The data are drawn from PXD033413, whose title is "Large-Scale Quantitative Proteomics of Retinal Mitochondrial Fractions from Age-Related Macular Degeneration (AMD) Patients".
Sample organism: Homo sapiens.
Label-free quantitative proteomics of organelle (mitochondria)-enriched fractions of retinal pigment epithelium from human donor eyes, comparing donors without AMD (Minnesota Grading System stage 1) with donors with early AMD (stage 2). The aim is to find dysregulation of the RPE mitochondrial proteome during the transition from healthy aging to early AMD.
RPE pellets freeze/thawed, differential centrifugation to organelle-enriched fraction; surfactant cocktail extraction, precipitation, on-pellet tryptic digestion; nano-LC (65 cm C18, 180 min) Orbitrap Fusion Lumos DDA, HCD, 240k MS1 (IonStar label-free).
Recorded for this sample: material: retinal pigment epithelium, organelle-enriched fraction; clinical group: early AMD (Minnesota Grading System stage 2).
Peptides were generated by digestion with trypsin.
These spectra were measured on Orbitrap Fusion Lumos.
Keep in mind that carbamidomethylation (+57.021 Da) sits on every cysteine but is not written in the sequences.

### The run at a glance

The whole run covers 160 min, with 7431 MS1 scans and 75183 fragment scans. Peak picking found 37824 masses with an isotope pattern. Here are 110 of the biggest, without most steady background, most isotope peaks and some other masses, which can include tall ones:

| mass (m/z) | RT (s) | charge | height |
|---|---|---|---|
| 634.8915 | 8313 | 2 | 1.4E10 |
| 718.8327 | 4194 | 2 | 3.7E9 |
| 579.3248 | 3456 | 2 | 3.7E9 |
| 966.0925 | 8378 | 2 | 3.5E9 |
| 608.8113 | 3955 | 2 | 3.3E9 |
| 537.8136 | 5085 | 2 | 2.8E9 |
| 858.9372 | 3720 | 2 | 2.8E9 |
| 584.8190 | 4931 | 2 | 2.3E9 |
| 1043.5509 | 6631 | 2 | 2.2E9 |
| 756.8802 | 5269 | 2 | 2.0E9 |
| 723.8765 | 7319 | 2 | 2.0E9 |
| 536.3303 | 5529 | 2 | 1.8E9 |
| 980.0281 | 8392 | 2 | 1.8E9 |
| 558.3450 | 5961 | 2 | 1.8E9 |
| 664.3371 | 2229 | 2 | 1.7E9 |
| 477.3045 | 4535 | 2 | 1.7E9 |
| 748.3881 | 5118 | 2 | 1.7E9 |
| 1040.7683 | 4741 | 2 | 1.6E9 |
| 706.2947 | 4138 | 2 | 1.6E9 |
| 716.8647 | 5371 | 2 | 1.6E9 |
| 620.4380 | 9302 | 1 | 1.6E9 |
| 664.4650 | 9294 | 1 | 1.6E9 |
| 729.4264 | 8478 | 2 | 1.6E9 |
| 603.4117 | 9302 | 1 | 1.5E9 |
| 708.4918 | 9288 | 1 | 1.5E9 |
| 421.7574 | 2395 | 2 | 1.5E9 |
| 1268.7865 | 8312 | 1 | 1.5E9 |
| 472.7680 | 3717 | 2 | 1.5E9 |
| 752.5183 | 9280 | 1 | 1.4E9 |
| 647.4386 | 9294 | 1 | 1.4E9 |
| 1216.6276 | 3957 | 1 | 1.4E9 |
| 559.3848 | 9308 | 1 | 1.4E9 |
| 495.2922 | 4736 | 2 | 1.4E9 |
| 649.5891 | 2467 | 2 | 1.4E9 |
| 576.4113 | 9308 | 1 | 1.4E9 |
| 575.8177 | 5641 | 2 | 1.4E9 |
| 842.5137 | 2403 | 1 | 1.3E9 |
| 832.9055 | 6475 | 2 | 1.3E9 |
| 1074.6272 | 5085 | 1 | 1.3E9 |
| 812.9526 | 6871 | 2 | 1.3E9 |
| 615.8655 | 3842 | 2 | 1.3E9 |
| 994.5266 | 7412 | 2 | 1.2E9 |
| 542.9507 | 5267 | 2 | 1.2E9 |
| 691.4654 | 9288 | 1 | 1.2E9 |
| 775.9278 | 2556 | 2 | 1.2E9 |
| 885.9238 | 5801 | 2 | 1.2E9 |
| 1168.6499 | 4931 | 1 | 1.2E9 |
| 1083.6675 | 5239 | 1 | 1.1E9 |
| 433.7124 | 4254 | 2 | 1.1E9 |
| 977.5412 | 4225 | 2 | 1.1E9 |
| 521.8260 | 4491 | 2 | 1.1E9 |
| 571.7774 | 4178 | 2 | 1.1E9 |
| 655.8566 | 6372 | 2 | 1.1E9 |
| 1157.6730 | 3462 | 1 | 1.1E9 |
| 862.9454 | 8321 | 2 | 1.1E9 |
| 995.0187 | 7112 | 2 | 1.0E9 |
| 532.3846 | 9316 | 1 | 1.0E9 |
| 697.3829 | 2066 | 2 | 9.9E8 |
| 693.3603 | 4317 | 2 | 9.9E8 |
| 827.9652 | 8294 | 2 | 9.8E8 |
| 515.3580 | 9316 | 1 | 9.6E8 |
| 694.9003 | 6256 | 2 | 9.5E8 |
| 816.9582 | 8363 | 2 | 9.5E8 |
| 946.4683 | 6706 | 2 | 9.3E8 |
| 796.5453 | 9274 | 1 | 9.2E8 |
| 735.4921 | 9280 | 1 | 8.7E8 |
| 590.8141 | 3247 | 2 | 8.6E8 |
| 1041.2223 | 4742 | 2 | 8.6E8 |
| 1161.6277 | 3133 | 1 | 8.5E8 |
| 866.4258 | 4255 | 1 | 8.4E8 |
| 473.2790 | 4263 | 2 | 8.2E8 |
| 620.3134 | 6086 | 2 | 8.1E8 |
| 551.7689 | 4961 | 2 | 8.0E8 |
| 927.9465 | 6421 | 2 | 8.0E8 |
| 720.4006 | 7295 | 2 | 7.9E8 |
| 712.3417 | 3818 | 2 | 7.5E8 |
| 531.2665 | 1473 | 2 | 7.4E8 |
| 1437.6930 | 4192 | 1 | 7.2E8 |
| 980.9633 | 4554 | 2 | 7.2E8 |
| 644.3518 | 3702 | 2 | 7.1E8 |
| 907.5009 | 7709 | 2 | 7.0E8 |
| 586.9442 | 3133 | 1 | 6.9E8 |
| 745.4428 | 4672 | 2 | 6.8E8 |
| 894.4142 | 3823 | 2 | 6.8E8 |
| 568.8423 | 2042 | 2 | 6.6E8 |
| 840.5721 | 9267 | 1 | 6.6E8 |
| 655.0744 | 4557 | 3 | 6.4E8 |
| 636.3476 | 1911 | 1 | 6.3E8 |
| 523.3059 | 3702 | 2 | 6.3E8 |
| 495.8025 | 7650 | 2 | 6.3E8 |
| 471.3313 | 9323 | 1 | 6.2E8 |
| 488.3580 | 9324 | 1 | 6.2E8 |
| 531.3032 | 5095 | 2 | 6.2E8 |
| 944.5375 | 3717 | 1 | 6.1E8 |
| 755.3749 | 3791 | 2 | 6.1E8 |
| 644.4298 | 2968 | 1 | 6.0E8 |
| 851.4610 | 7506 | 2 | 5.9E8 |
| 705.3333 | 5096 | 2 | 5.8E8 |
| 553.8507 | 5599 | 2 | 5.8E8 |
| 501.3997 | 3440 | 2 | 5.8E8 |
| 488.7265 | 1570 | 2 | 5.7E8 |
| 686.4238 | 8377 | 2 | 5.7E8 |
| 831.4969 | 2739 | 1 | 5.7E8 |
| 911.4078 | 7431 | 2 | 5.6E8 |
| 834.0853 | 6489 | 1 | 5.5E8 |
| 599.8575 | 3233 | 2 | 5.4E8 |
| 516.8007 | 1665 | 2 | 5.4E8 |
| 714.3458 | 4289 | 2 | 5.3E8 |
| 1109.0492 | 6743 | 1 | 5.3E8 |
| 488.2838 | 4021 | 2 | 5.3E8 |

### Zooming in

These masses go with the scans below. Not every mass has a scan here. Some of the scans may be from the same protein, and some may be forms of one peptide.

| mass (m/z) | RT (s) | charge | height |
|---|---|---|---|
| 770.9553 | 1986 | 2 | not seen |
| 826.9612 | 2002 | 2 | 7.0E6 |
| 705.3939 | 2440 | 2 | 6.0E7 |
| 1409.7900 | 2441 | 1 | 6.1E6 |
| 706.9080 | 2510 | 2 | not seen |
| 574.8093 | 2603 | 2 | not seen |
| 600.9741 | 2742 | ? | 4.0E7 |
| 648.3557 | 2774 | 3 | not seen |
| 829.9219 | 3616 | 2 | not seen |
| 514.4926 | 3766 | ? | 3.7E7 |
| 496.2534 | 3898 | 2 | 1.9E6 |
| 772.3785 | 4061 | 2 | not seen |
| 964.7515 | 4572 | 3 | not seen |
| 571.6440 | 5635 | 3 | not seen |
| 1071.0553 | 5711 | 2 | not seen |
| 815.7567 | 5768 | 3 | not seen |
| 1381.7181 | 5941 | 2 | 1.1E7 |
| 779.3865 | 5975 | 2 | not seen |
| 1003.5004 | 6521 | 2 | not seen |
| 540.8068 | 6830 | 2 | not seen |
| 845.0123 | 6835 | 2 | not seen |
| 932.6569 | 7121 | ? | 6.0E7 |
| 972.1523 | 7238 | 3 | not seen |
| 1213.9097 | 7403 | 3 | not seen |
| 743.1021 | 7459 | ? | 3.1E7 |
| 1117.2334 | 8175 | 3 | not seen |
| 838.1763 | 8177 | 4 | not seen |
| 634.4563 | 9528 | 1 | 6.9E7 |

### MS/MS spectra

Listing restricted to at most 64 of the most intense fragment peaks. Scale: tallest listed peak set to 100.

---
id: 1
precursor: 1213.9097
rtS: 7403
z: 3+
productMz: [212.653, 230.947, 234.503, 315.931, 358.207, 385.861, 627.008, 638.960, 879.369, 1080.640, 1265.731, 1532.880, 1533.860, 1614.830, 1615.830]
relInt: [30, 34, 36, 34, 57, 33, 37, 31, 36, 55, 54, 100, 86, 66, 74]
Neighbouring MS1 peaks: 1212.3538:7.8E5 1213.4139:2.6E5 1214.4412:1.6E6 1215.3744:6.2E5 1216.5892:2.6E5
Interpretation: QDHQEGPSPECLGGEEDELPGLGGAPLQGLTLPNK
Confidence: about even, 60%
Peak identities: [(358.207, "y3"), (879.369, "b8"), (1080.640, "y10"), (1265.731, "y13"), (1532.880, "y16")]

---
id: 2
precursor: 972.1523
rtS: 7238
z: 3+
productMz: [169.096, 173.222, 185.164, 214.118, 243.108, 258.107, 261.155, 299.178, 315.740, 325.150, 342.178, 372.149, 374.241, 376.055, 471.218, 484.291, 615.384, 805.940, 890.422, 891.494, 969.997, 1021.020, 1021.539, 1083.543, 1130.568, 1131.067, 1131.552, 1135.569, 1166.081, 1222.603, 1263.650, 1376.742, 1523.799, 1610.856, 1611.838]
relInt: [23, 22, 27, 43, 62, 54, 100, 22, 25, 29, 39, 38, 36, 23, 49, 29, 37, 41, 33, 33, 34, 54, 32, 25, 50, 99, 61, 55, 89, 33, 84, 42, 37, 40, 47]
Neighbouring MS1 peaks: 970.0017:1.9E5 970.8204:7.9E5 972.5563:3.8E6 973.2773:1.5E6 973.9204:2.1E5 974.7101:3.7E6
Interpretation: VNQELAGYTGGDVSFIKEDFELQLNK
Confidence: almost certain, 99%
Peak identities: [(214.118, "b2"), (243.108, "int(NQ)"), (258.107, "int(QE)"), (261.155, "y2"), (325.150, "b3-NH3"), (342.178, "b3"), (372.149, "int(NQE)"), (374.241, "y3"), (471.218, "b4"), (484.291, "y4-H2O"), (615.384, "y5"), (805.940, "y13(2+)"), (891.494, "y7"), (969.997, "y17(2+)"), (1130.568, "y20(2+)"), (1131.067, "y20(2+) isotope"), (1135.569, "y9"), (1166.081, "y21(2+)"), (1222.603, "y22(2+)"), (1263.650, "y10"), (1376.742, "y11"), (1523.799, "y12"), (1610.856, "y13")]

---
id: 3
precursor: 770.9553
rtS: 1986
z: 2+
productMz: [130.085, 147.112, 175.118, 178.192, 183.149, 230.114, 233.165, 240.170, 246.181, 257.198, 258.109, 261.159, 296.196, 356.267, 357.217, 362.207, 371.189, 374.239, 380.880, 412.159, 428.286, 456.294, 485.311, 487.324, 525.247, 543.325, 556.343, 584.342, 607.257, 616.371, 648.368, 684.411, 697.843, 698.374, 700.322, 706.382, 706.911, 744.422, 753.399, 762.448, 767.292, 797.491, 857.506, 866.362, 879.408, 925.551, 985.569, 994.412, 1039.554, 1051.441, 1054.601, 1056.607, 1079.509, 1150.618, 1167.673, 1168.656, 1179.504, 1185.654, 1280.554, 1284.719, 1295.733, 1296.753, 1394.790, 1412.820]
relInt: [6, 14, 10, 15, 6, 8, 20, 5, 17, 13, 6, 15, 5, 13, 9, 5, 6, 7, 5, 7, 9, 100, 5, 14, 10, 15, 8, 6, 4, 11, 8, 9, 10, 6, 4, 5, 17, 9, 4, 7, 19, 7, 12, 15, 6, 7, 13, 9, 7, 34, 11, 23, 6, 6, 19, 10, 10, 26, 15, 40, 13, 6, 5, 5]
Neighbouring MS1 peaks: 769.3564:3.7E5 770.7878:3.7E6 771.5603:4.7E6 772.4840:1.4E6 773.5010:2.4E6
Interpretation: KKVEAQLQELQVK
Confidence: almost certain, 99%
Peak identities: [(130.085, "y1-NH3"), (147.112, "y1"), (230.114, "int(QE-CO)"), (240.170, "b2-NH3"), (246.181, "y2"), (257.198, "b2"), (258.109, "int(QE)"), (356.267, "b3"), (357.217, "y3-NH3"), (374.239, "y3"), (485.311, "b4"), (487.324, "y4"), (556.343, "b5"), (584.342, "b10(2+)"), (616.371, "y5"), (648.368, "b11(2+)"), (684.411, "b6"), (706.911, "y12(2+)"), (744.422, "y6"), (762.448, "precursor-NH3(2+)"), (797.491, "b7"), (857.506, "y7"), (925.551, "b8"), (985.569, "y8"), (1054.601, "b9"), (1056.607, "y9"), (1167.673, "b10"), (1185.654, "y10"), (1284.719, "y11"), (1295.733, "b11"), (1394.790, "b12"), (1412.820, "y12")]

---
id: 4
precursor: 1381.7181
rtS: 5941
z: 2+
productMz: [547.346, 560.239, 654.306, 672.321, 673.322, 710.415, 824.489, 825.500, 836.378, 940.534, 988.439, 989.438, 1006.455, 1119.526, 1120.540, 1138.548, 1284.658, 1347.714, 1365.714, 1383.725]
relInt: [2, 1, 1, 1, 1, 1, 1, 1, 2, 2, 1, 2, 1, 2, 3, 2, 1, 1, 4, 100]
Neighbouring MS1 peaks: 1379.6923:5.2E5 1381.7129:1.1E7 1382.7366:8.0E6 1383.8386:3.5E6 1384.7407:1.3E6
Interpretation: LQRLQQALEM(+15.99)GVSSLMALVTTDWR
Confidence: about even, 50%
Could also be: LQRLQQALEMGVSSLM(+15.99)ALVTTDWR [less likely, 10%]
Positional isomers that this scan does not fully resolve.
Peak identities, taking the likeliest candidate: [(560.239, "y4-NH3"), (1284.658, "b11"), (1365.714, "b12-H2O"), (1383.725, "b12")]

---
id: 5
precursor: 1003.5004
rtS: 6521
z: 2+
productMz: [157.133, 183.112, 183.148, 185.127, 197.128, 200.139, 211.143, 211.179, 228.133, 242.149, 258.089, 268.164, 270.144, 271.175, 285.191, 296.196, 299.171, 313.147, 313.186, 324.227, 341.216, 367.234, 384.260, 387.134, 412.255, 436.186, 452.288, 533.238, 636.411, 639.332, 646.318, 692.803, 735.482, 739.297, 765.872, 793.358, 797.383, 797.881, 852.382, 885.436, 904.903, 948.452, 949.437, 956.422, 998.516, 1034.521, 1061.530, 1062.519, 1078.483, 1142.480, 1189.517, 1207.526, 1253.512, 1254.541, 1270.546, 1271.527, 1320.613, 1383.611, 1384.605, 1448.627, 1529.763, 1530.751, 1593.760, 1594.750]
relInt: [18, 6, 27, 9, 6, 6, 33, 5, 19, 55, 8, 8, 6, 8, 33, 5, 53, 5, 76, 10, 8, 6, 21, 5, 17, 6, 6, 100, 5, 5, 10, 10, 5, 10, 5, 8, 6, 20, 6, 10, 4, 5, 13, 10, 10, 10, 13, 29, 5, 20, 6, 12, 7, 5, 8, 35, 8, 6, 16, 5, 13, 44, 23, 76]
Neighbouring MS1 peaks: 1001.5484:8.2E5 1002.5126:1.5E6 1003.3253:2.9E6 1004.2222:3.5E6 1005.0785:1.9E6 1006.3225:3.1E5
Interpretation: AIGAVPLIQ(+0.98)GEYM(+15.99)IPCEK
Confidence: almost certain, 99%
Peak identities: [(157.133, "a2"), (183.148, "int(PL-CO)"), (185.127, "b2"), (197.128, "int(VP)"), (211.143, "int(PL)"), (228.133, "int(GAV)"), (242.149, "b3"), (258.089, "int(PC)"), (268.164, "int(AVP)"), (285.191, "a4"), (313.186, "b4"), (324.227, "int(PLI)"), (341.216, "int(IGAV)"), (384.260, "a5"), (387.134, "int(PCE)"), (412.255, "b5"), (436.186, "y3"), (533.238, "y4"), (639.332, "int(PLIQ(+0.98)GE)"), (646.318, "y5"), (692.803, "y11(2+)"), (735.482, "b8"), (765.872, "y13-CH4SO(2+)"), (793.358, "y6"), (797.881, "y13(2+)"), (956.422, "y7"), (1078.483, "y9-CH4SO"), (1142.480, "y9"), (1207.526, "y10-CH4SO"), (1253.512, "y10-H2O"), (1271.527, "y10"), (1320.613, "y11-CH4SO"), (1384.605, "y11"), (1530.751, "y13-CH4SO"), (1594.750, "y13")]

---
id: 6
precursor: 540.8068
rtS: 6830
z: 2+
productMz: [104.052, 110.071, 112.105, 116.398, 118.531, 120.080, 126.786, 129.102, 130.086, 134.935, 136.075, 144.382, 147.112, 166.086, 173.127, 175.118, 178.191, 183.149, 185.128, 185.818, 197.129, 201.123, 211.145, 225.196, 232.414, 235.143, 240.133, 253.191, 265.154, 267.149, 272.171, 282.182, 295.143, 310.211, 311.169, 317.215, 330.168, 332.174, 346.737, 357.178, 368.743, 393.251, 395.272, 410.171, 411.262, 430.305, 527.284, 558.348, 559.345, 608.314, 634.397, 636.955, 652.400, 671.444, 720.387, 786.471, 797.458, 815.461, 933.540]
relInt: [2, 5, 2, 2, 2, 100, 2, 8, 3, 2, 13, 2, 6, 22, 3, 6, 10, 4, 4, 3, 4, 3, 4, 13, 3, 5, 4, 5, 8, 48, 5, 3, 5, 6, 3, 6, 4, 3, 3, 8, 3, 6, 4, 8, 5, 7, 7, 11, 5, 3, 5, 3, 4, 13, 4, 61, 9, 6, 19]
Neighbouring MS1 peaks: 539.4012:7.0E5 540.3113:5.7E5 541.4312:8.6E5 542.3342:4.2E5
Interpretation: FFDIQLGIK
Confidence: almost certain, 99%
Peak identities: [(120.080, "imm F"), (129.102, "y1-H2O"), (130.086, "y1-NH3"), (147.112, "y1"), (267.149, "a2"), (295.143, "b2"), (317.215, "y3"), (357.178, "int(DIQ)"), (410.171, "b3"), (430.305, "y4"), (671.444, "y6"), (786.471, "y7"), (933.540, "y8")]

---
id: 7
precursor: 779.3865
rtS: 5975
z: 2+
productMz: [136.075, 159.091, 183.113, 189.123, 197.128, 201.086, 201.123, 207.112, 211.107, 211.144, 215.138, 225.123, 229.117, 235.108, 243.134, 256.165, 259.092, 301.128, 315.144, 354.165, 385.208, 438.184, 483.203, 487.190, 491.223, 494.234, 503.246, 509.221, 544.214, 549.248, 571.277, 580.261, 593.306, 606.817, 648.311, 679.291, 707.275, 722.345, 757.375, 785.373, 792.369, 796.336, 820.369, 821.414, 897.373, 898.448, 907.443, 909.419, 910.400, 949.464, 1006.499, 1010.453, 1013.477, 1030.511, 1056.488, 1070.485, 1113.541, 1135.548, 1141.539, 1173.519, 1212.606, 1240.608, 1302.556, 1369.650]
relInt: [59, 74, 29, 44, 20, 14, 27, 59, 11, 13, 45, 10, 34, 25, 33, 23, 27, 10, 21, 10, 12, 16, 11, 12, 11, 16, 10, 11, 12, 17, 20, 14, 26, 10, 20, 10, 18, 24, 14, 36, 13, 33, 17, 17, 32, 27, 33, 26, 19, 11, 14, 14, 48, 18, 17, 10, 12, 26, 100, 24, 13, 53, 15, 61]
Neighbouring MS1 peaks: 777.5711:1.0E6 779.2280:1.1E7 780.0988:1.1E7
Interpretation: AYWQVHLDQVEVA
Confidence: almost certain, 99%
Peak identities: [(136.075, "imm Y"), (159.091, "imm W"), (189.123, "y2"), (201.123, "int(LD-CO)"), (207.112, "a2"), (229.117, "int(LD)"), (235.108, "b2"), (315.144, "int(WQ)"), (494.234, "int(HLDQ)"), (549.248, "b4"), (571.277, "b9(2+)"), (648.311, "b5"), (757.375, "a6"), (785.373, "b6"), (898.448, "b7"), (1013.477, "b8"), (1113.541, "a9"), (1141.539, "b9"), (1212.606, "a10"), (1240.608, "b10"), (1369.650, "b11")]

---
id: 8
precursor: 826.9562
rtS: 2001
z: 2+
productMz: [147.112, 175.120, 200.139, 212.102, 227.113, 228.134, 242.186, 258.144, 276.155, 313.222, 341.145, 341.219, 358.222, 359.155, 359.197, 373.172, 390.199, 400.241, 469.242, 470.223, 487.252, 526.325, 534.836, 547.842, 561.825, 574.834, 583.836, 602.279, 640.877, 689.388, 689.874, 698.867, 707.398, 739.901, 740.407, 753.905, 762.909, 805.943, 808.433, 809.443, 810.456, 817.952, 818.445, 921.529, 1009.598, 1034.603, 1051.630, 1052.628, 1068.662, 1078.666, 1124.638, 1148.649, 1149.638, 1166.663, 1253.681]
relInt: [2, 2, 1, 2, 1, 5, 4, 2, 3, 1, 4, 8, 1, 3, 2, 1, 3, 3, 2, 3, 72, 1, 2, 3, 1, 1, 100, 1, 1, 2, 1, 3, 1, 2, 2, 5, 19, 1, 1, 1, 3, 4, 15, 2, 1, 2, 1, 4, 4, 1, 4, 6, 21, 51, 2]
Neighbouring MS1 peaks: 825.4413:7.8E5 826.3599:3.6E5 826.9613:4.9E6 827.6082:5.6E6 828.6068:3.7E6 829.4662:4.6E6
Interpretation: SRRPQVTLLDPNEK
Confidence: highly likely, 90%
Peak identities: [(147.112, "y1"), (200.139, "int(QV-CO)"), (212.102, "int(PN)"), (227.113, "b2-NH3"), (228.134, "int(QV)"), (258.144, "y2-H2O"), (276.155, "y2"), (341.145, "int(PNE)"), (373.172, "y3-NH3"), (390.199, "y3"), (400.241, "b3"), (469.242, "y4-H2O"), (470.223, "y4-NH3"), (487.252, "y4"), (526.325, "b9(2+)"), (574.834, "b10-H2O(2+)"), (583.836, "b10(2+)"), (602.279, "y5"), (689.388, "b12(2+)"), (707.398, "b6-NH3"), (753.905, "b13(2+)"), (808.433, "b7-NH3"), (817.952, "precursor-H2O(2+)"), (818.445, "precursor-NH3(2+)"), (921.529, "b8-NH3"), (1034.603, "b9-NH3"), (1051.630, "b9"), (1148.649, "b10-H2O"), (1149.638, "b10-NH3"), (1166.663, "b10"), (1253.681, "y11")]

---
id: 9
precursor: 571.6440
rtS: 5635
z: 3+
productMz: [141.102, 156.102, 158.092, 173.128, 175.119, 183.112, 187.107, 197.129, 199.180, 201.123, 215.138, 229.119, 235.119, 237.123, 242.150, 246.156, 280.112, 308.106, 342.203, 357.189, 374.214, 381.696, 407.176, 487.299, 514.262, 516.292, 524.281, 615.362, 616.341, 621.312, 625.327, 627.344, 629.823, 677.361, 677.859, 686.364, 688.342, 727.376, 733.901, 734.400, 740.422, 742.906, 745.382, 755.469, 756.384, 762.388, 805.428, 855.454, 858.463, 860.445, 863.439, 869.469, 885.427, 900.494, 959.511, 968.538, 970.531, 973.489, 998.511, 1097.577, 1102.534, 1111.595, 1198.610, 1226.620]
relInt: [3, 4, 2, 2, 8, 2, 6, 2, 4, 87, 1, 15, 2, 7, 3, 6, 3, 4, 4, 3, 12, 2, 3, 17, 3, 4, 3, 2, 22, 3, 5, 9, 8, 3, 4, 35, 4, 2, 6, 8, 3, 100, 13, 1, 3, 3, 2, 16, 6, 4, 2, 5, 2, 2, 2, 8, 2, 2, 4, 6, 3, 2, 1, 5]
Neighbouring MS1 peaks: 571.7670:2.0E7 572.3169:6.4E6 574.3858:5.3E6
Interpretation: DIILREDLEELQAR
Confidence: almost certain, 99%
Peak identities: [(158.092, "y1-NH3"), (175.119, "y1"), (201.123, "a2"), (229.119, "b2"), (242.150, "int(LQ)"), (246.156, "y2"), (342.203, "b3"), (357.189, "y3-NH3"), (374.214, "y3"), (487.299, "y4"), (514.262, "int(LRED)"), (616.341, "y5"), (621.312, "y10-NH3(2+)"), (629.823, "y10(2+)"), (677.361, "y11-H2O(2+)"), (677.859, "y11-NH3(2+)"), (686.364, "y11(2+)"), (727.376, "y6-H2O"), (733.901, "y12-H2O(2+)"), (734.400, "y12-H2O(2+) isotope"), (740.422, "b6"), (742.906, "y12(2+)"), (745.382, "y6"), (855.454, "b7"), (858.463, "y7"), (968.538, "b8"), (973.489, "y8"), (1097.577, "b9"), (1102.534, "y9"), (1226.620, "b10")]

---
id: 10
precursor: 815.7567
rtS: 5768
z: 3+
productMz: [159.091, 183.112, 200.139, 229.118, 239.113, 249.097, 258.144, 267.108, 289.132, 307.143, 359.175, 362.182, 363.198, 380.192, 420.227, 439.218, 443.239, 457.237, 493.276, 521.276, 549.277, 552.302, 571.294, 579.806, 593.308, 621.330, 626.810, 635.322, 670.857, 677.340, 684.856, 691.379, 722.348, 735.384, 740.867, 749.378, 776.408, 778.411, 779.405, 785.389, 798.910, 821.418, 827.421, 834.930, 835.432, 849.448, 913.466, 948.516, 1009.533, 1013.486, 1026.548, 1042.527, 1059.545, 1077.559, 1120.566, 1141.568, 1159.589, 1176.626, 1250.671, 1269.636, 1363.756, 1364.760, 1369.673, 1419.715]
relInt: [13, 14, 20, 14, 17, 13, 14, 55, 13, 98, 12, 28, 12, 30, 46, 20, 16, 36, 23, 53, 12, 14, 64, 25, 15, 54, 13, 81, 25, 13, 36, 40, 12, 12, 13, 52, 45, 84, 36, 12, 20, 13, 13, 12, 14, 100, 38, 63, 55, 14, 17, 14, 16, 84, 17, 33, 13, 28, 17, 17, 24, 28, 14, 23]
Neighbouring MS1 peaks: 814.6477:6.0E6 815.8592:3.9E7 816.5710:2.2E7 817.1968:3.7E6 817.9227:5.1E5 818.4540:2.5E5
Interpretation: KAYWQVHLDQVEVASGLTLCK
Confidence: almost certain, 99%
Peak identities: [(159.091, "imm W"), (183.112, "b2-NH3"), (200.139, "b2"), (229.118, "int(LD)"), (258.144, "int(VAS)"), (289.132, "y2-H2O"), (307.143, "y2"), (363.198, "b3"), (380.192, "b6-NH3(2+)"), (420.227, "y3"), (457.237, "b7(2+)"), (521.276, "y4"), (549.277, "b4"), (571.294, "b9(2+)"), (626.810, "b10-NH3(2+)"), (635.322, "b10(2+)"), (677.340, "b5"), (684.856, "b11(2+)"), (691.379, "y6"), (740.867, "b12-NH3(2+)"), (749.378, "b12(2+)"), (776.408, "b6"), (778.411, "y7"), (798.910, "b13(2+)"), (835.432, "y15(2+)"), (849.448, "y8"), (913.466, "b7"), (948.516, "y9"), (1009.533, "b8-NH3"), (1026.548, "b8"), (1059.545, "y10-H2O"), (1077.559, "y10"), (1141.568, "b9"), (1176.626, "y11"), (1269.636, "b10"), (1419.715, "y13")]

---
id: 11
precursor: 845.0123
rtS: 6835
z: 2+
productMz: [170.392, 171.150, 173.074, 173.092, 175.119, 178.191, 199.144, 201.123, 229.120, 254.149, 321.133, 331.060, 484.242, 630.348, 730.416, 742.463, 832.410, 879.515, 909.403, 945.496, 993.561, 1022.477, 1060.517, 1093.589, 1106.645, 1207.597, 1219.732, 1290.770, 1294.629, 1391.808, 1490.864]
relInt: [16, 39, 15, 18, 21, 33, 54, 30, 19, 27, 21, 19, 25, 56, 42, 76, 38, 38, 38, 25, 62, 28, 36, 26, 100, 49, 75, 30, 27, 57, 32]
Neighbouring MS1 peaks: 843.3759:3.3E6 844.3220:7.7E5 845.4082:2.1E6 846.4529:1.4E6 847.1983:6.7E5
Interpretation: VVVTAIINHPLLFPR
Confidence: almost certain, 99%
Peak identities: [(171.150, "a2"), (173.092, "int(TA)"), (175.119, "y1"), (199.144, "b2"), (201.123, "int(VT)"), (742.463, "y6"), (879.515, "y7"), (993.561, "y8"), (1106.645, "y9"), (1219.732, "y10"), (1290.770, "y11"), (1391.808, "y12")]

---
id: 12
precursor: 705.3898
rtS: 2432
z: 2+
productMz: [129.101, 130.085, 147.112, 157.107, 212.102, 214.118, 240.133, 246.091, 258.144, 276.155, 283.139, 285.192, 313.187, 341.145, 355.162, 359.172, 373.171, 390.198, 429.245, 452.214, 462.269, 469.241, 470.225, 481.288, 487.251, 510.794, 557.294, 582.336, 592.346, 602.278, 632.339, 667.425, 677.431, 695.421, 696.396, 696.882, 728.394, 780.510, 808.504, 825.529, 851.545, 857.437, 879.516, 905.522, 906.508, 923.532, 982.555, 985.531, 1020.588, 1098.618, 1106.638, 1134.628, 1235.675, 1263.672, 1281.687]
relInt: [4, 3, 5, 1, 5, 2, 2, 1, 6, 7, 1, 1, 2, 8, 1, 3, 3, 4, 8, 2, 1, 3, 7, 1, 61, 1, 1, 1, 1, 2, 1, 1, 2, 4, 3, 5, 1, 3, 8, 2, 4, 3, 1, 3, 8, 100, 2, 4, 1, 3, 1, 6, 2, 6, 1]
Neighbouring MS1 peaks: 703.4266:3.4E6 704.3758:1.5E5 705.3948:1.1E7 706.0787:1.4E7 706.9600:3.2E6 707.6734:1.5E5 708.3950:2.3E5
Against scan 8, the neutral mass is about 243.13 Da lighter. Recurring here: scan 8's y1, y2, y3, y4 and y5. Moved by the same mass, divided by the ion's charge: that scan's b9 to 808.504 (b7 here), b10 to 923.532 (b8 here), b10(2+) to 462.269 (b8(2+) here), b13(2+) to 632.339 (b11(2+) here).
Interpretation: RPQVTLLDPNEK
Confidence: almost certain, 99%
Peak identities: [(129.101, "y1-H2O"), (130.085, "y1-NH3"), (147.112, "y1"), (212.102, "int(PN)"), (258.144, "y2-H2O"), (276.155, "y2"), (341.145, "int(PNE)"), (373.171, "y3-NH3"), (390.198, "y3"), (462.269, "b8(2+)"), (469.241, "y4-H2O"), (470.225, "y4-NH3"), (481.288, "b4"), (487.251, "y4"), (510.794, "b9(2+)"), (582.336, "b5"), (602.278, "y5"), (632.339, "b11(2+)"), (667.425, "a6"), (695.421, "b6"), (696.882, "precursor-NH3(2+)"), (780.510, "a7"), (808.504, "b7"), (905.522, "b8-H2O"), (906.508, "b8-NH3"), (923.532, "b8"), (1020.588, "b9"), (1106.638, "a10"), (1134.628, "b10"), (1235.675, "a11"), (1263.672, "b11")]

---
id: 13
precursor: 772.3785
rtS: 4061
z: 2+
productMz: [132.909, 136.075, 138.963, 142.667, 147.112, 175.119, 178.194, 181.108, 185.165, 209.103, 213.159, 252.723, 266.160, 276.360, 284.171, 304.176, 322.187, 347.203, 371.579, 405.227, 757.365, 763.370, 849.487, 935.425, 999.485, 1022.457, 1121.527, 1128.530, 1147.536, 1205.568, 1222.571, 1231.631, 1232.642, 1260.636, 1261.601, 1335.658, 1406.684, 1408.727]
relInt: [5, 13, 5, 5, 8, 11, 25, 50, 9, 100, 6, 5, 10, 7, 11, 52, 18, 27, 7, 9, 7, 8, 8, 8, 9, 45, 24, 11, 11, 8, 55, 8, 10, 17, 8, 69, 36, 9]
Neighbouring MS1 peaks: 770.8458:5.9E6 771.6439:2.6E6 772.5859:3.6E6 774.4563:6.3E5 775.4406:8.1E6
Interpretation: HALTVSYFYDATR
Confidence: almost certain, 99%
Peak identities: [(136.075, "imm Y"), (175.119, "y1"), (181.108, "a2"), (209.103, "b2"), (304.176, "b3-H2O"), (322.187, "b3"), (347.203, "y3"), (405.227, "b4-H2O"), (763.370, "precursor-H2O(2+)"), (935.425, "y7"), (1022.457, "y8"), (1121.527, "y9"), (1222.571, "y10"), (1335.658, "y11"), (1406.684, "y12")]

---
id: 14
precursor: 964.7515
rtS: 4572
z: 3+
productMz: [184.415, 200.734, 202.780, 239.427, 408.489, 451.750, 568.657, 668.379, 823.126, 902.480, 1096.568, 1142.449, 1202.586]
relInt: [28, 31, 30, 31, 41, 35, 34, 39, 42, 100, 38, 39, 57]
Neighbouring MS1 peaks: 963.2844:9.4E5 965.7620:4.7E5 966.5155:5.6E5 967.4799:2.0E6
Interpretation: LHGGFDSDCSEDGEALNGEPELDLTSK
Confidence: about even, 60%
Peak identities: [(451.750, "y8(2+)"), (902.480, "y8"), (1202.586, "y11")]

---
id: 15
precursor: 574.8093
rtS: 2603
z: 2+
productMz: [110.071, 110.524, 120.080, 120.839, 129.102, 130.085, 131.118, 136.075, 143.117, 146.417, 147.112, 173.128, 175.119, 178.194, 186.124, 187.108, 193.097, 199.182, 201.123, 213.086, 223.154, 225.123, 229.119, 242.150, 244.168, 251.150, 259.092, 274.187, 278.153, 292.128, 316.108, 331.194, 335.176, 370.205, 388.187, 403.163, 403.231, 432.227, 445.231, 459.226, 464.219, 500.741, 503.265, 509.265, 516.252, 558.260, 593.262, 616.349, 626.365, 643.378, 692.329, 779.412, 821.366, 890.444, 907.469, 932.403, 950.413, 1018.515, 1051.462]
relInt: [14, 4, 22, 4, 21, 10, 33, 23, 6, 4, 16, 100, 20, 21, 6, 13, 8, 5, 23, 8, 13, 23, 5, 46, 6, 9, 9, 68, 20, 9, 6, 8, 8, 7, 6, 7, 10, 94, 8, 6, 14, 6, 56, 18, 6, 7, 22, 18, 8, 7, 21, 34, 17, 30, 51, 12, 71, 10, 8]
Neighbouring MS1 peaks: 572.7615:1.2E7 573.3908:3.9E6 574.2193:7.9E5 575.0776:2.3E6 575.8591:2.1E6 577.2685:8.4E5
Interpretation: LQQYIAPGMK
Confidence: almost certain, 99%
Peak identities: [(129.102, "y1-H2O"), (130.085, "y1-NH3"), (136.075, "imm Y"), (147.112, "y1"), (225.123, "b2-NH3"), (242.150, "b2"), (278.153, "y2"), (335.176, "y3"), (370.205, "b3"), (432.227, "y4"), (503.265, "y5"), (616.349, "y6"), (779.412, "y7"), (890.444, "y8-NH3"), (907.469, "y8")]
Probable co-eluting peptide: SIEEVEADMK [z=2] - b2 201.123, y4 464.219, y5 593.262, y6 692.329, y7 821.366, y8 950.413

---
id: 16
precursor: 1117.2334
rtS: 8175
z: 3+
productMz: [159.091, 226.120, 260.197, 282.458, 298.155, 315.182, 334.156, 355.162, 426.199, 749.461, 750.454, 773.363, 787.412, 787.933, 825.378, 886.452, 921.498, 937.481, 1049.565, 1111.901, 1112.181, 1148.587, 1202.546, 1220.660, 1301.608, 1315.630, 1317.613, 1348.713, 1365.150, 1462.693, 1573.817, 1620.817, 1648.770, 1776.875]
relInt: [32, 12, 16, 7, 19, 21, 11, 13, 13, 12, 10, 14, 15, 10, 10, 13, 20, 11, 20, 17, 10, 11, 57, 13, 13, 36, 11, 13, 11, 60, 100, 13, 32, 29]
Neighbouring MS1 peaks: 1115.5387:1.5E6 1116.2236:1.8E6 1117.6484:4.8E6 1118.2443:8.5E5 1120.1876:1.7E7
Interpretation: NREEMLLNSDIFWKPQEAVQGDVGSFVLK
Confidence: highly likely, 90%
Peak identities: [(159.091, "imm W"), (226.120, "int(PQ)"), (260.197, "y2"), (315.182, "int(WK)"), (334.156, "int(FW)"), (355.162, "int(PQE)"), (426.199, "int(PQEA)"), (749.461, "y7"), (773.363, "b6"), (787.412, "y15(2+)"), (886.452, "b7"), (921.498, "y9"), (937.481, "b15(2+)"), (1049.565, "y10"), (1202.546, "b10"), (1315.630, "b11"), (1348.713, "y13"), (1462.693, "b12"), (1573.817, "y15"), (1648.770, "b13"), (1776.875, "b14")]

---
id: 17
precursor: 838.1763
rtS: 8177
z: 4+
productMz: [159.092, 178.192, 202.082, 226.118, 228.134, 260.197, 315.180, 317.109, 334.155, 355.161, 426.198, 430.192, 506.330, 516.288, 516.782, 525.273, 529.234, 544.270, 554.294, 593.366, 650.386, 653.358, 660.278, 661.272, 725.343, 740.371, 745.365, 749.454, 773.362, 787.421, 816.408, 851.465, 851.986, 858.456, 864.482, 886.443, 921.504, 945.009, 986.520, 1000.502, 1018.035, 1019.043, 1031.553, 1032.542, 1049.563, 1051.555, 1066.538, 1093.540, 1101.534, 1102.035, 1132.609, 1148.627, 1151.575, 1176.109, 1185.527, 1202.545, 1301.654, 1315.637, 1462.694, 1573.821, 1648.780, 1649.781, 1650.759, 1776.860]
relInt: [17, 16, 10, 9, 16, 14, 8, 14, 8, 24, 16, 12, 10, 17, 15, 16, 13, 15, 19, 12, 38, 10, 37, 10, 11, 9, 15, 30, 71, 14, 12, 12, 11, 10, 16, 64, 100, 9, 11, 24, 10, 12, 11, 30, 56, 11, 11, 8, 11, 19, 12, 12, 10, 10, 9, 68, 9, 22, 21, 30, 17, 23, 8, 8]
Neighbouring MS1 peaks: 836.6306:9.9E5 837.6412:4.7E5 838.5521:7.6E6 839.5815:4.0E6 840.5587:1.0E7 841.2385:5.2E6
The same neutral mass as scan 16, in a different charge state and at about the same time. Recurring here: that scan's b13, b14, y2, y7, y9, y10, y15 and y15(2+).
Interpretation: NREEMLLNSDIFWKPQEAVQGDVGSFVLK
Confidence: almost certain, 99%
Peak identities: [(159.092, "imm W"), (202.082, "int(NS)"), (226.118, "int(PQ)"), (228.134, "int(LN)"), (260.197, "y2"), (315.180, "int(WK)"), (317.109, "int(NSD)"), (334.155, "int(FW)"), (355.161, "int(PQE)"), (426.198, "int(PQEA)"), (430.192, "int(LNSD)"), (506.330, "y4"), (529.234, "b4"), (593.366, "y5"), (650.386, "y6"), (660.278, "b5"), (745.365, "a6"), (749.454, "y7"), (773.362, "b6"), (787.421, "y15(2+)"), (851.465, "y16(2+)"), (864.482, "y8"), (886.443, "b7"), (921.504, "y9"), (1018.035, "y18(2+)"), (1031.553, "y10-H2O"), (1032.542, "y10-NH3"), (1049.563, "y10"), (1101.534, "b18(2+)"), (1102.035, "b18(2+) isotope"), (1148.627, "y11"), (1185.527, "b10-NH3"), (1202.545, "b10"), (1315.637, "b11"), (1462.694, "b12"), (1573.821, "y15"), (1648.780, "b13"), (1649.781, "b13 isotope"), (1776.860, "b14")]

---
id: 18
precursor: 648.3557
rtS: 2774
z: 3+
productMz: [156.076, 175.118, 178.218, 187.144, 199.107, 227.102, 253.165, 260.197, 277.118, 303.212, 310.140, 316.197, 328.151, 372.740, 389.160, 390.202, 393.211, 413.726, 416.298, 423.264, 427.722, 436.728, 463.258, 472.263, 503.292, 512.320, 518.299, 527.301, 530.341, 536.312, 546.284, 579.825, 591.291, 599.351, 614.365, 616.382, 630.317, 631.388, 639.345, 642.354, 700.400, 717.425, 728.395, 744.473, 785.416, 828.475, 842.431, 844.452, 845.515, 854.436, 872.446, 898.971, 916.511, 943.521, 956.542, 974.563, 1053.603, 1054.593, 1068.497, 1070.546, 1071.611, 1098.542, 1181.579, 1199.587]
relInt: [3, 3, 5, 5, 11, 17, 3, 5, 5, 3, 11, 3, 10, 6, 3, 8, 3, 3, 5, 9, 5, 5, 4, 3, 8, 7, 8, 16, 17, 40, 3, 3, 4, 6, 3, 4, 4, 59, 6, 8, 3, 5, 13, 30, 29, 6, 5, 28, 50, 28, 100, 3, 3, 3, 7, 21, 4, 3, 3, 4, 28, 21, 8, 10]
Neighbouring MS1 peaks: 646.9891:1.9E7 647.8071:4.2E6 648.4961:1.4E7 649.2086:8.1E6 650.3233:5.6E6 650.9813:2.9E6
Interpretation: LRLESEGSPETLTNLRK
Confidence: almost certain, 98%
Peak identities: [(199.107, "int(PE-CO)"), (227.102, "int(PE)"), (253.165, "b2-NH3"), (303.212, "y2"), (310.140, "int(PET-H2O)"), (316.197, "y5(2+)"), (328.151, "int(PET)"), (372.740, "y6(2+)"), (393.211, "b7(2+)"), (416.298, "y3"), (423.264, "y7(2+)"), (427.722, "b8-H2O(2+)"), (436.728, "b8(2+)"), (512.320, "b4"), (527.301, "y9-H2O(2+)"), (530.341, "y4"), (536.312, "y9(2+)"), (579.825, "y10(2+)"), (591.291, "b11-H2O(2+)"), (599.351, "b5"), (614.365, "y5-NH3"), (631.388, "y5"), (642.354, "precursor-H2O(3+)"), (700.400, "a6"), (728.395, "b6"), (744.473, "y6"), (785.416, "b7"), (844.452, "a8"), (845.515, "y7"), (854.436, "b8-H2O"), (872.446, "b8"), (898.971, "b16(2+)"), (974.563, "y8"), (1053.603, "y9-H2O"), (1054.593, "y9-NH3"), (1070.546, "a10"), (1071.611, "y9"), (1098.542, "b10"), (1181.579, "b11-H2O"), (1199.587, "b11")]

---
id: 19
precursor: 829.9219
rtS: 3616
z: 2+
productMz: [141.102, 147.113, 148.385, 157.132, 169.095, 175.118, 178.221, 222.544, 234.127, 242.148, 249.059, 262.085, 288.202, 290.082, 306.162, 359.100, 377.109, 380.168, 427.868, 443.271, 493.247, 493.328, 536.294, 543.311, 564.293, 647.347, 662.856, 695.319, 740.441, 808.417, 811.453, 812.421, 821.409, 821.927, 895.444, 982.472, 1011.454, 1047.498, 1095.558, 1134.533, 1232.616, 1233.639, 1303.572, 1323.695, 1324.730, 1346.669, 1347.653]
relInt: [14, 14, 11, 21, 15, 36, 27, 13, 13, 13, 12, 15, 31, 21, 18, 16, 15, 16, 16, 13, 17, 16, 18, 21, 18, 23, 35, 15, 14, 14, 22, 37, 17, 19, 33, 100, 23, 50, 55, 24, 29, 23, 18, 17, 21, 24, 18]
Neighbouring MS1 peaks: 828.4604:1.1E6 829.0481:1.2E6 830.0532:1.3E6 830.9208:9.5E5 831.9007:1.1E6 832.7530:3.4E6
Interpretation: AIQNHISSLNWGYR
Confidence: almost certain, 99%
Peak identities: [(157.132, "a2"), (175.118, "y1"), (380.168, "int(QNH)"), (536.294, "a5"), (564.293, "b5"), (695.319, "y5"), (808.417, "y6"), (821.409, "precursor-NH3(2+)"), (895.444, "y7"), (982.472, "y8"), (1095.558, "y9"), (1232.616, "y10"), (1346.669, "y11")]

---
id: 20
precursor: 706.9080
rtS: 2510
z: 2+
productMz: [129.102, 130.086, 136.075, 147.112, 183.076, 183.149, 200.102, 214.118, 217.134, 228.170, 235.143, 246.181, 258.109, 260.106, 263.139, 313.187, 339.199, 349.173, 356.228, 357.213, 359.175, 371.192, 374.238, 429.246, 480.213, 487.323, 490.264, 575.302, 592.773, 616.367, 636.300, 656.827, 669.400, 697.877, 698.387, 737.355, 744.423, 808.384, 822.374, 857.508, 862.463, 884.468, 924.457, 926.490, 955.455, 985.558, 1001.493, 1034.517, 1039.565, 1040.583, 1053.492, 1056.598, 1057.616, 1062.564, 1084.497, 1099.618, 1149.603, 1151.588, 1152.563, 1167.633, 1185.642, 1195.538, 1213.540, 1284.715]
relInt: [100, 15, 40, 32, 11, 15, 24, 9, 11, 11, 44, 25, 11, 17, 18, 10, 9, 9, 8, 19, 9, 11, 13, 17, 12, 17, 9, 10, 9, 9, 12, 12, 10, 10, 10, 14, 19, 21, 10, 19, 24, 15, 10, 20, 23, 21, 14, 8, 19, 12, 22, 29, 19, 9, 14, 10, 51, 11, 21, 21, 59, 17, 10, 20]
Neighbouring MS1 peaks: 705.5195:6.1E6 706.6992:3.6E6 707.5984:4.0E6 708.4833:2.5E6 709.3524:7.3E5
Compared with scan 3, the neutral mass is about 128.09 Da lighter. Shared peaks include that scan's y4, y5, y6, y7, y8, y9, y10 and y11. Moved by the same mass: scan 3's b3 to 228.170 (b2 here), b4 to 357.213 (b3 here), b9 to 926.490 (b8 here), b10 to 1039.565 (b9 here), b11 to 1167.633 (b10 here).
Interpretation: KVEAQLQELQVK
Confidence: almost certain, 99%
Peak identities: [(129.102, "y1-H2O"), (130.086, "y1-NH3"), (147.112, "y1"), (228.170, "b2"), (246.181, "y2"), (313.187, "int(AQL)"), (339.199, "b3-H2O"), (356.228, "y3-H2O"), (357.213, "b3"), (371.192, "int(LQE)"), (374.238, "y3"), (487.323, "y4"), (616.367, "y5"), (698.387, "precursor-NH3(2+)"), (744.423, "y6"), (857.508, "y7"), (926.490, "b8"), (985.558, "y8"), (1039.565, "b9"), (1056.598, "y9"), (1167.633, "b10"), (1185.642, "y10"), (1284.715, "y11")]

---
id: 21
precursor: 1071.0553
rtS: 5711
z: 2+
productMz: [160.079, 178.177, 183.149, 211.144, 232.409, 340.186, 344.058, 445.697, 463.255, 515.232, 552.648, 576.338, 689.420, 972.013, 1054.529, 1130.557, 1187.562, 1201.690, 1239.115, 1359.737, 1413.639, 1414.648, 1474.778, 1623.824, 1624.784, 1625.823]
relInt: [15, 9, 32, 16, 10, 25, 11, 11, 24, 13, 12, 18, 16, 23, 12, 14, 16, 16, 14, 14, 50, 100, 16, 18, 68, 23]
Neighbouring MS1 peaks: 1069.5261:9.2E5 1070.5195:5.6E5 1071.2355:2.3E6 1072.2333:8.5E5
Interpretation: AQPLEQDSAVDNALLLTQSK
Confidence: highly likely, 90%
Peak identities: [(463.255, "y4"), (576.338, "y5"), (689.420, "y6"), (1201.690, "y11"), (1359.737, "y13"), (1474.778, "y14")]

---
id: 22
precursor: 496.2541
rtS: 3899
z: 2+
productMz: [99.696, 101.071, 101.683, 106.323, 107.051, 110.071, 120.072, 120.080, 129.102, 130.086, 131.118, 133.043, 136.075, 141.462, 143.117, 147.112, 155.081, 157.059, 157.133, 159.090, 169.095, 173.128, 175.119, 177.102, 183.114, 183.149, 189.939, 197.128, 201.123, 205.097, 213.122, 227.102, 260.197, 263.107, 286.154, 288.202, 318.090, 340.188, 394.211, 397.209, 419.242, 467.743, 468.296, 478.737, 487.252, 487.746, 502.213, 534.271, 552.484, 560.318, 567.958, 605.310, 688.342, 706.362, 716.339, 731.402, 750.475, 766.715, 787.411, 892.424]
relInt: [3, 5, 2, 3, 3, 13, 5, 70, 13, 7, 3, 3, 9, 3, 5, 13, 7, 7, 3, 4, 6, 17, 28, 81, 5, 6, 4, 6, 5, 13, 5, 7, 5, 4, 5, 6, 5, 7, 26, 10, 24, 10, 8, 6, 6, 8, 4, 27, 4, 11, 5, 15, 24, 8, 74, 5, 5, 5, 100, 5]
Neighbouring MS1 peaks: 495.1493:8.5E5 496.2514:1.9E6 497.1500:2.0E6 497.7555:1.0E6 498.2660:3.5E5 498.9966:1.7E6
Interpretation: GFVT(-18.01)ADMIR
Confidence: highly likely, 90%
Peak identities: [(120.080, "imm F"), (155.081, "int(T(-18.01)A)"), (175.119, "y1"), (177.102, "a2"), (183.114, "int(VT(-18.01))"), (205.097, "b2"), (286.154, "b3-H2O"), (288.202, "y2"), (394.211, "y7(2+)"), (419.242, "y3"), (467.743, "y8(2+)"), (487.252, "precursor-H2O(2+)"), (534.271, "y4"), (605.310, "y5"), (688.342, "y6"), (787.411, "y7")]

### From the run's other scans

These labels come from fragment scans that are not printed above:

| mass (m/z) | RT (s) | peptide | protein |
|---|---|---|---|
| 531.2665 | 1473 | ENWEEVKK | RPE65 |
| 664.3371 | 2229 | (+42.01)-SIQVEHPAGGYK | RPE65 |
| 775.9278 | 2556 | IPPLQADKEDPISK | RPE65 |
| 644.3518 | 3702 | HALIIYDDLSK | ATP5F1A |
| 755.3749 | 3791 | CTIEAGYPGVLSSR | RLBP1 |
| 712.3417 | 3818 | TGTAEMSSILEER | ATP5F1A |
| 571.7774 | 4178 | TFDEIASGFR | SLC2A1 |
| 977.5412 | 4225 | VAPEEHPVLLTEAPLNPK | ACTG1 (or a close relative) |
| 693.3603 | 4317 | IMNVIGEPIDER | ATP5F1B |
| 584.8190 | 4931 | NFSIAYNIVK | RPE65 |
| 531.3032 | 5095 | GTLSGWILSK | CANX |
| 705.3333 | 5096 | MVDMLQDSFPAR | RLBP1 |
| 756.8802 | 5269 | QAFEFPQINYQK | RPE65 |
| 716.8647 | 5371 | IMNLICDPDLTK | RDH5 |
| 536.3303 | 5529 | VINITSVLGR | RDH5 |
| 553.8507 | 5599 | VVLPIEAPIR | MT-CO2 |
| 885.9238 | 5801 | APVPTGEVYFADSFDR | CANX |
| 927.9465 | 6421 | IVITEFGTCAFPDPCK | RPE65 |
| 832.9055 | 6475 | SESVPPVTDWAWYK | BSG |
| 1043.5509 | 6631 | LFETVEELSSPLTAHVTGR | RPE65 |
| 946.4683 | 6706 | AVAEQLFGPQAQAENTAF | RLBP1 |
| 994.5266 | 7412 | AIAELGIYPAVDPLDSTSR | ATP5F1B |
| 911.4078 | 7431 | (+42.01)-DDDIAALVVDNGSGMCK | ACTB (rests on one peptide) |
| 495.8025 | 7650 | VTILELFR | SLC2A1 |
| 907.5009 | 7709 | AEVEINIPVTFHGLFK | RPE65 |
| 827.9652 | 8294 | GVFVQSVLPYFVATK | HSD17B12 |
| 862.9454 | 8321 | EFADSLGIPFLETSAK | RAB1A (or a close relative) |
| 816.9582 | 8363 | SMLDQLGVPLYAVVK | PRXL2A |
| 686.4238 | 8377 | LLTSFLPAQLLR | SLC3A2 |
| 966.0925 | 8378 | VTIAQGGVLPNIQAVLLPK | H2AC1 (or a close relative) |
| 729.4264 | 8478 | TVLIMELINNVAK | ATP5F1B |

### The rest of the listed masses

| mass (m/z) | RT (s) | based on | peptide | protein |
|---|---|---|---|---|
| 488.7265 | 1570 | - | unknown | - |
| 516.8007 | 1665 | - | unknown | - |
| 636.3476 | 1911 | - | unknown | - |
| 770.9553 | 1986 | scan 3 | KKVEAQLQELQVK | MYH9 |
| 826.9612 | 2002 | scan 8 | SRRPQVTLLDPNEK | CYB5R1 |
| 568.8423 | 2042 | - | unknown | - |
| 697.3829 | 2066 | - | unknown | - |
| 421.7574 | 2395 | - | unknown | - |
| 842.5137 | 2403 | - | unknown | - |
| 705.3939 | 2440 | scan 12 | RPQVTLLDPNEK | CYB5R1 |
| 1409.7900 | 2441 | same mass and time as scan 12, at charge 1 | RPQVTLLDPNEK | CYB5R1 |
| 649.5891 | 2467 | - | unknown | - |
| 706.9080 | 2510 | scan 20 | KVEAQLQELQVK | MYH9 |
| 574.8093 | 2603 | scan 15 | LQQYIAPGMK | EPHB3 |
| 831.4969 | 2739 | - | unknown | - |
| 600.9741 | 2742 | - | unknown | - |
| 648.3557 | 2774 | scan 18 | LRLESEGSPETLTNLRK | HACD3 |
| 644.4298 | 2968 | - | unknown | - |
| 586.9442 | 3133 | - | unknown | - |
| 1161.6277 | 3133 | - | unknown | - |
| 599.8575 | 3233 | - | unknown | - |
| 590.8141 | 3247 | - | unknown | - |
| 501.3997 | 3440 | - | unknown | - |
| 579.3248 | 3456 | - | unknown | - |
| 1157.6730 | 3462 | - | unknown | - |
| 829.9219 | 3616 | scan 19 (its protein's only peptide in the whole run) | AIQNHISSLNWGYR | TXNRD3 (rests on one peptide) |
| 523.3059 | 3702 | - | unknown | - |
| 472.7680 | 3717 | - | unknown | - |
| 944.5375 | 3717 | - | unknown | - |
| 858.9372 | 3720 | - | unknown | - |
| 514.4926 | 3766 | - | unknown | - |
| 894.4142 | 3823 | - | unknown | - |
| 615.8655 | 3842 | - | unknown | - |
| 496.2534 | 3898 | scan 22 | GFVT(-18.01)ADMIR | CYB5R1 |
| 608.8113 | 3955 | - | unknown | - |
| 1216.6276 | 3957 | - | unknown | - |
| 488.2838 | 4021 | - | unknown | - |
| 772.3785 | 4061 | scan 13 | HALTVSYFYDATR | HOMER3 |
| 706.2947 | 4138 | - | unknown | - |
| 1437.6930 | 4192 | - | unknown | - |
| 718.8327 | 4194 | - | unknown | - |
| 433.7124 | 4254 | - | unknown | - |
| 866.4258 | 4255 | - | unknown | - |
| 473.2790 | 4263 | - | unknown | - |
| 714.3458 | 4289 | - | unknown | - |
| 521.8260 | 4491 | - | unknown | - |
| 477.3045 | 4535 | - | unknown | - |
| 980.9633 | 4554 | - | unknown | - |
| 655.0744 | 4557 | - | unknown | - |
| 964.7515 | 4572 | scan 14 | LHGGFDSDCSEDGEALNGEPELDLTSK (uncertain) | GTPBP1, if the peptide is right |
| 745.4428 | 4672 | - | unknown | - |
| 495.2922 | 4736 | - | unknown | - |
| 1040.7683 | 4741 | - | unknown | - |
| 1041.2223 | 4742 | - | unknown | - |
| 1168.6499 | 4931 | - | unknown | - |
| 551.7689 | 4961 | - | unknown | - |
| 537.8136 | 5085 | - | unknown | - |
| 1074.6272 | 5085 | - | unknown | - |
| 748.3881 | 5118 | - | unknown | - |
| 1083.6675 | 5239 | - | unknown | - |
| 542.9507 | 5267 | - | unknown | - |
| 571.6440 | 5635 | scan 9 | DIILREDLEELQAR | CYB5R1 |
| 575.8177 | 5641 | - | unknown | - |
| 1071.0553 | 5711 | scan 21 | AQPLEQDSAVDNALLLTQSK | SASH1 |
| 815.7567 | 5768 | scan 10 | KAYWQVHLDQVEVASGLTLCK | CTSD |
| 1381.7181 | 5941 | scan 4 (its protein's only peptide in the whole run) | LQRLQQALEM(+15.99)GVSSLMALVTTDWR (only a guess) | NEDD9, if the peptide is right (rests on one peptide) |
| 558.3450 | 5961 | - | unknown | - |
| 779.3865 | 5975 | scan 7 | AYWQVHLDQVEVA | CTSD |
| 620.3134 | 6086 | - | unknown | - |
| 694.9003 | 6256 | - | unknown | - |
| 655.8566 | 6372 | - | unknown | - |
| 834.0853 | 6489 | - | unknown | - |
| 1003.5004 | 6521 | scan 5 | AIGAVPLIQ(+0.98)GEYM(+15.99)IPCEK | CTSD |
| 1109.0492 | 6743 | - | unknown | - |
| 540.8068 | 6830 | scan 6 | FFDIQLGIK | EPDR1 |
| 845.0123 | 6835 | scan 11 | VVVTAIINHPLLFPR | ITPRIP |
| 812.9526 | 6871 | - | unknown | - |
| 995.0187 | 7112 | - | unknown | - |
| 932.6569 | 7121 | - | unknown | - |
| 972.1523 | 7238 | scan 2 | VNQELAGYTGGDVSFIKEDFELQLNK | SAMM50 |
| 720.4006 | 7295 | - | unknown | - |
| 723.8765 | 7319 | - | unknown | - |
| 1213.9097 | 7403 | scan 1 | QDHQEGPSPECLGGEEDELPGLGGAPLQGLTLPNK (uncertain) | ITPRIP, if the peptide is right |
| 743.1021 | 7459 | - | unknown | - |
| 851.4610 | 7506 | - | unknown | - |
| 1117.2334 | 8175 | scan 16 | NREEMLLNSDIFWKPQEAVQGDVGSFVLK | ILVBL |
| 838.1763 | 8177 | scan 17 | NREEMLLNSDIFWKPQEAVQGDVGSFVLK | ILVBL |
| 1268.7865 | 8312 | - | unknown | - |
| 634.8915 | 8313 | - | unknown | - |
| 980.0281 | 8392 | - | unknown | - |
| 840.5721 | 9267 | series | probably an ethoxylated polymer, in a series 44.026 Da apart in neutral mass | - |
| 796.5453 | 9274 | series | probably an ethoxylated polymer, in a series 44.026 Da apart in neutral mass | - |
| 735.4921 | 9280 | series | probably an ethoxylated polymer, in a series 44.026 Da apart in neutral mass | - |
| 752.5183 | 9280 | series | probably an ethoxylated polymer, in a series 44.026 Da apart in neutral mass | - |
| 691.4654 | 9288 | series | probably an ethoxylated polymer, in a series 44.026 Da apart in neutral mass | - |
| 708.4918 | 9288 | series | probably an ethoxylated polymer, in a series 44.026 Da apart in neutral mass | - |
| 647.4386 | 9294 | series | probably an ethoxylated polymer, in a series 44.026 Da apart in neutral mass | - |
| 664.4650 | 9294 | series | probably an ethoxylated polymer, in a series 44.026 Da apart in neutral mass | - |
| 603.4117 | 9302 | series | probably an ethoxylated polymer, in a series 44.026 Da apart in neutral mass | - |
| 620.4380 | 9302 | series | probably an ethoxylated polymer, in a series 44.026 Da apart in neutral mass | - |
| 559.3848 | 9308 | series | probably an ethoxylated polymer, in a series 44.026 Da apart in neutral mass | - |
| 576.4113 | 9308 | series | probably an ethoxylated polymer, in a series 44.026 Da apart in neutral mass | - |
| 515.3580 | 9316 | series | probably an ethoxylated polymer, in a series 44.026 Da apart in neutral mass | - |
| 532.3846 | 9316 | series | probably an ethoxylated polymer, in a series 44.026 Da apart in neutral mass | - |
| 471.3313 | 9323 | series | probably an ethoxylated polymer, in a series 44.026 Da apart in neutral mass | - |
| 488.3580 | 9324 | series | probably an ethoxylated polymer, in a series 44.026 Da apart in neutral mass | - |
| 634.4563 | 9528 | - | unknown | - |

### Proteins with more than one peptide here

- Scans 3 and 20: 2 peptides of Myosin-9 (MYH9, P35579). These scans cover residues 1248-1260 of its 1960 residues.
- Scans 5, 7 and 10: 3 peptides of Cathepsin D (CTSD, P07339). These scans cover residues 267-287 and 314-331 of its 412 residues.
- Scans 8, 9, 12 and 22: 4 peptides of NADH-cytochrome b5 reductase 1 (CYB5R1, Q9UHQ9). These scans cover residues 33-46, 219-232 and 255-263 of its 305 residues.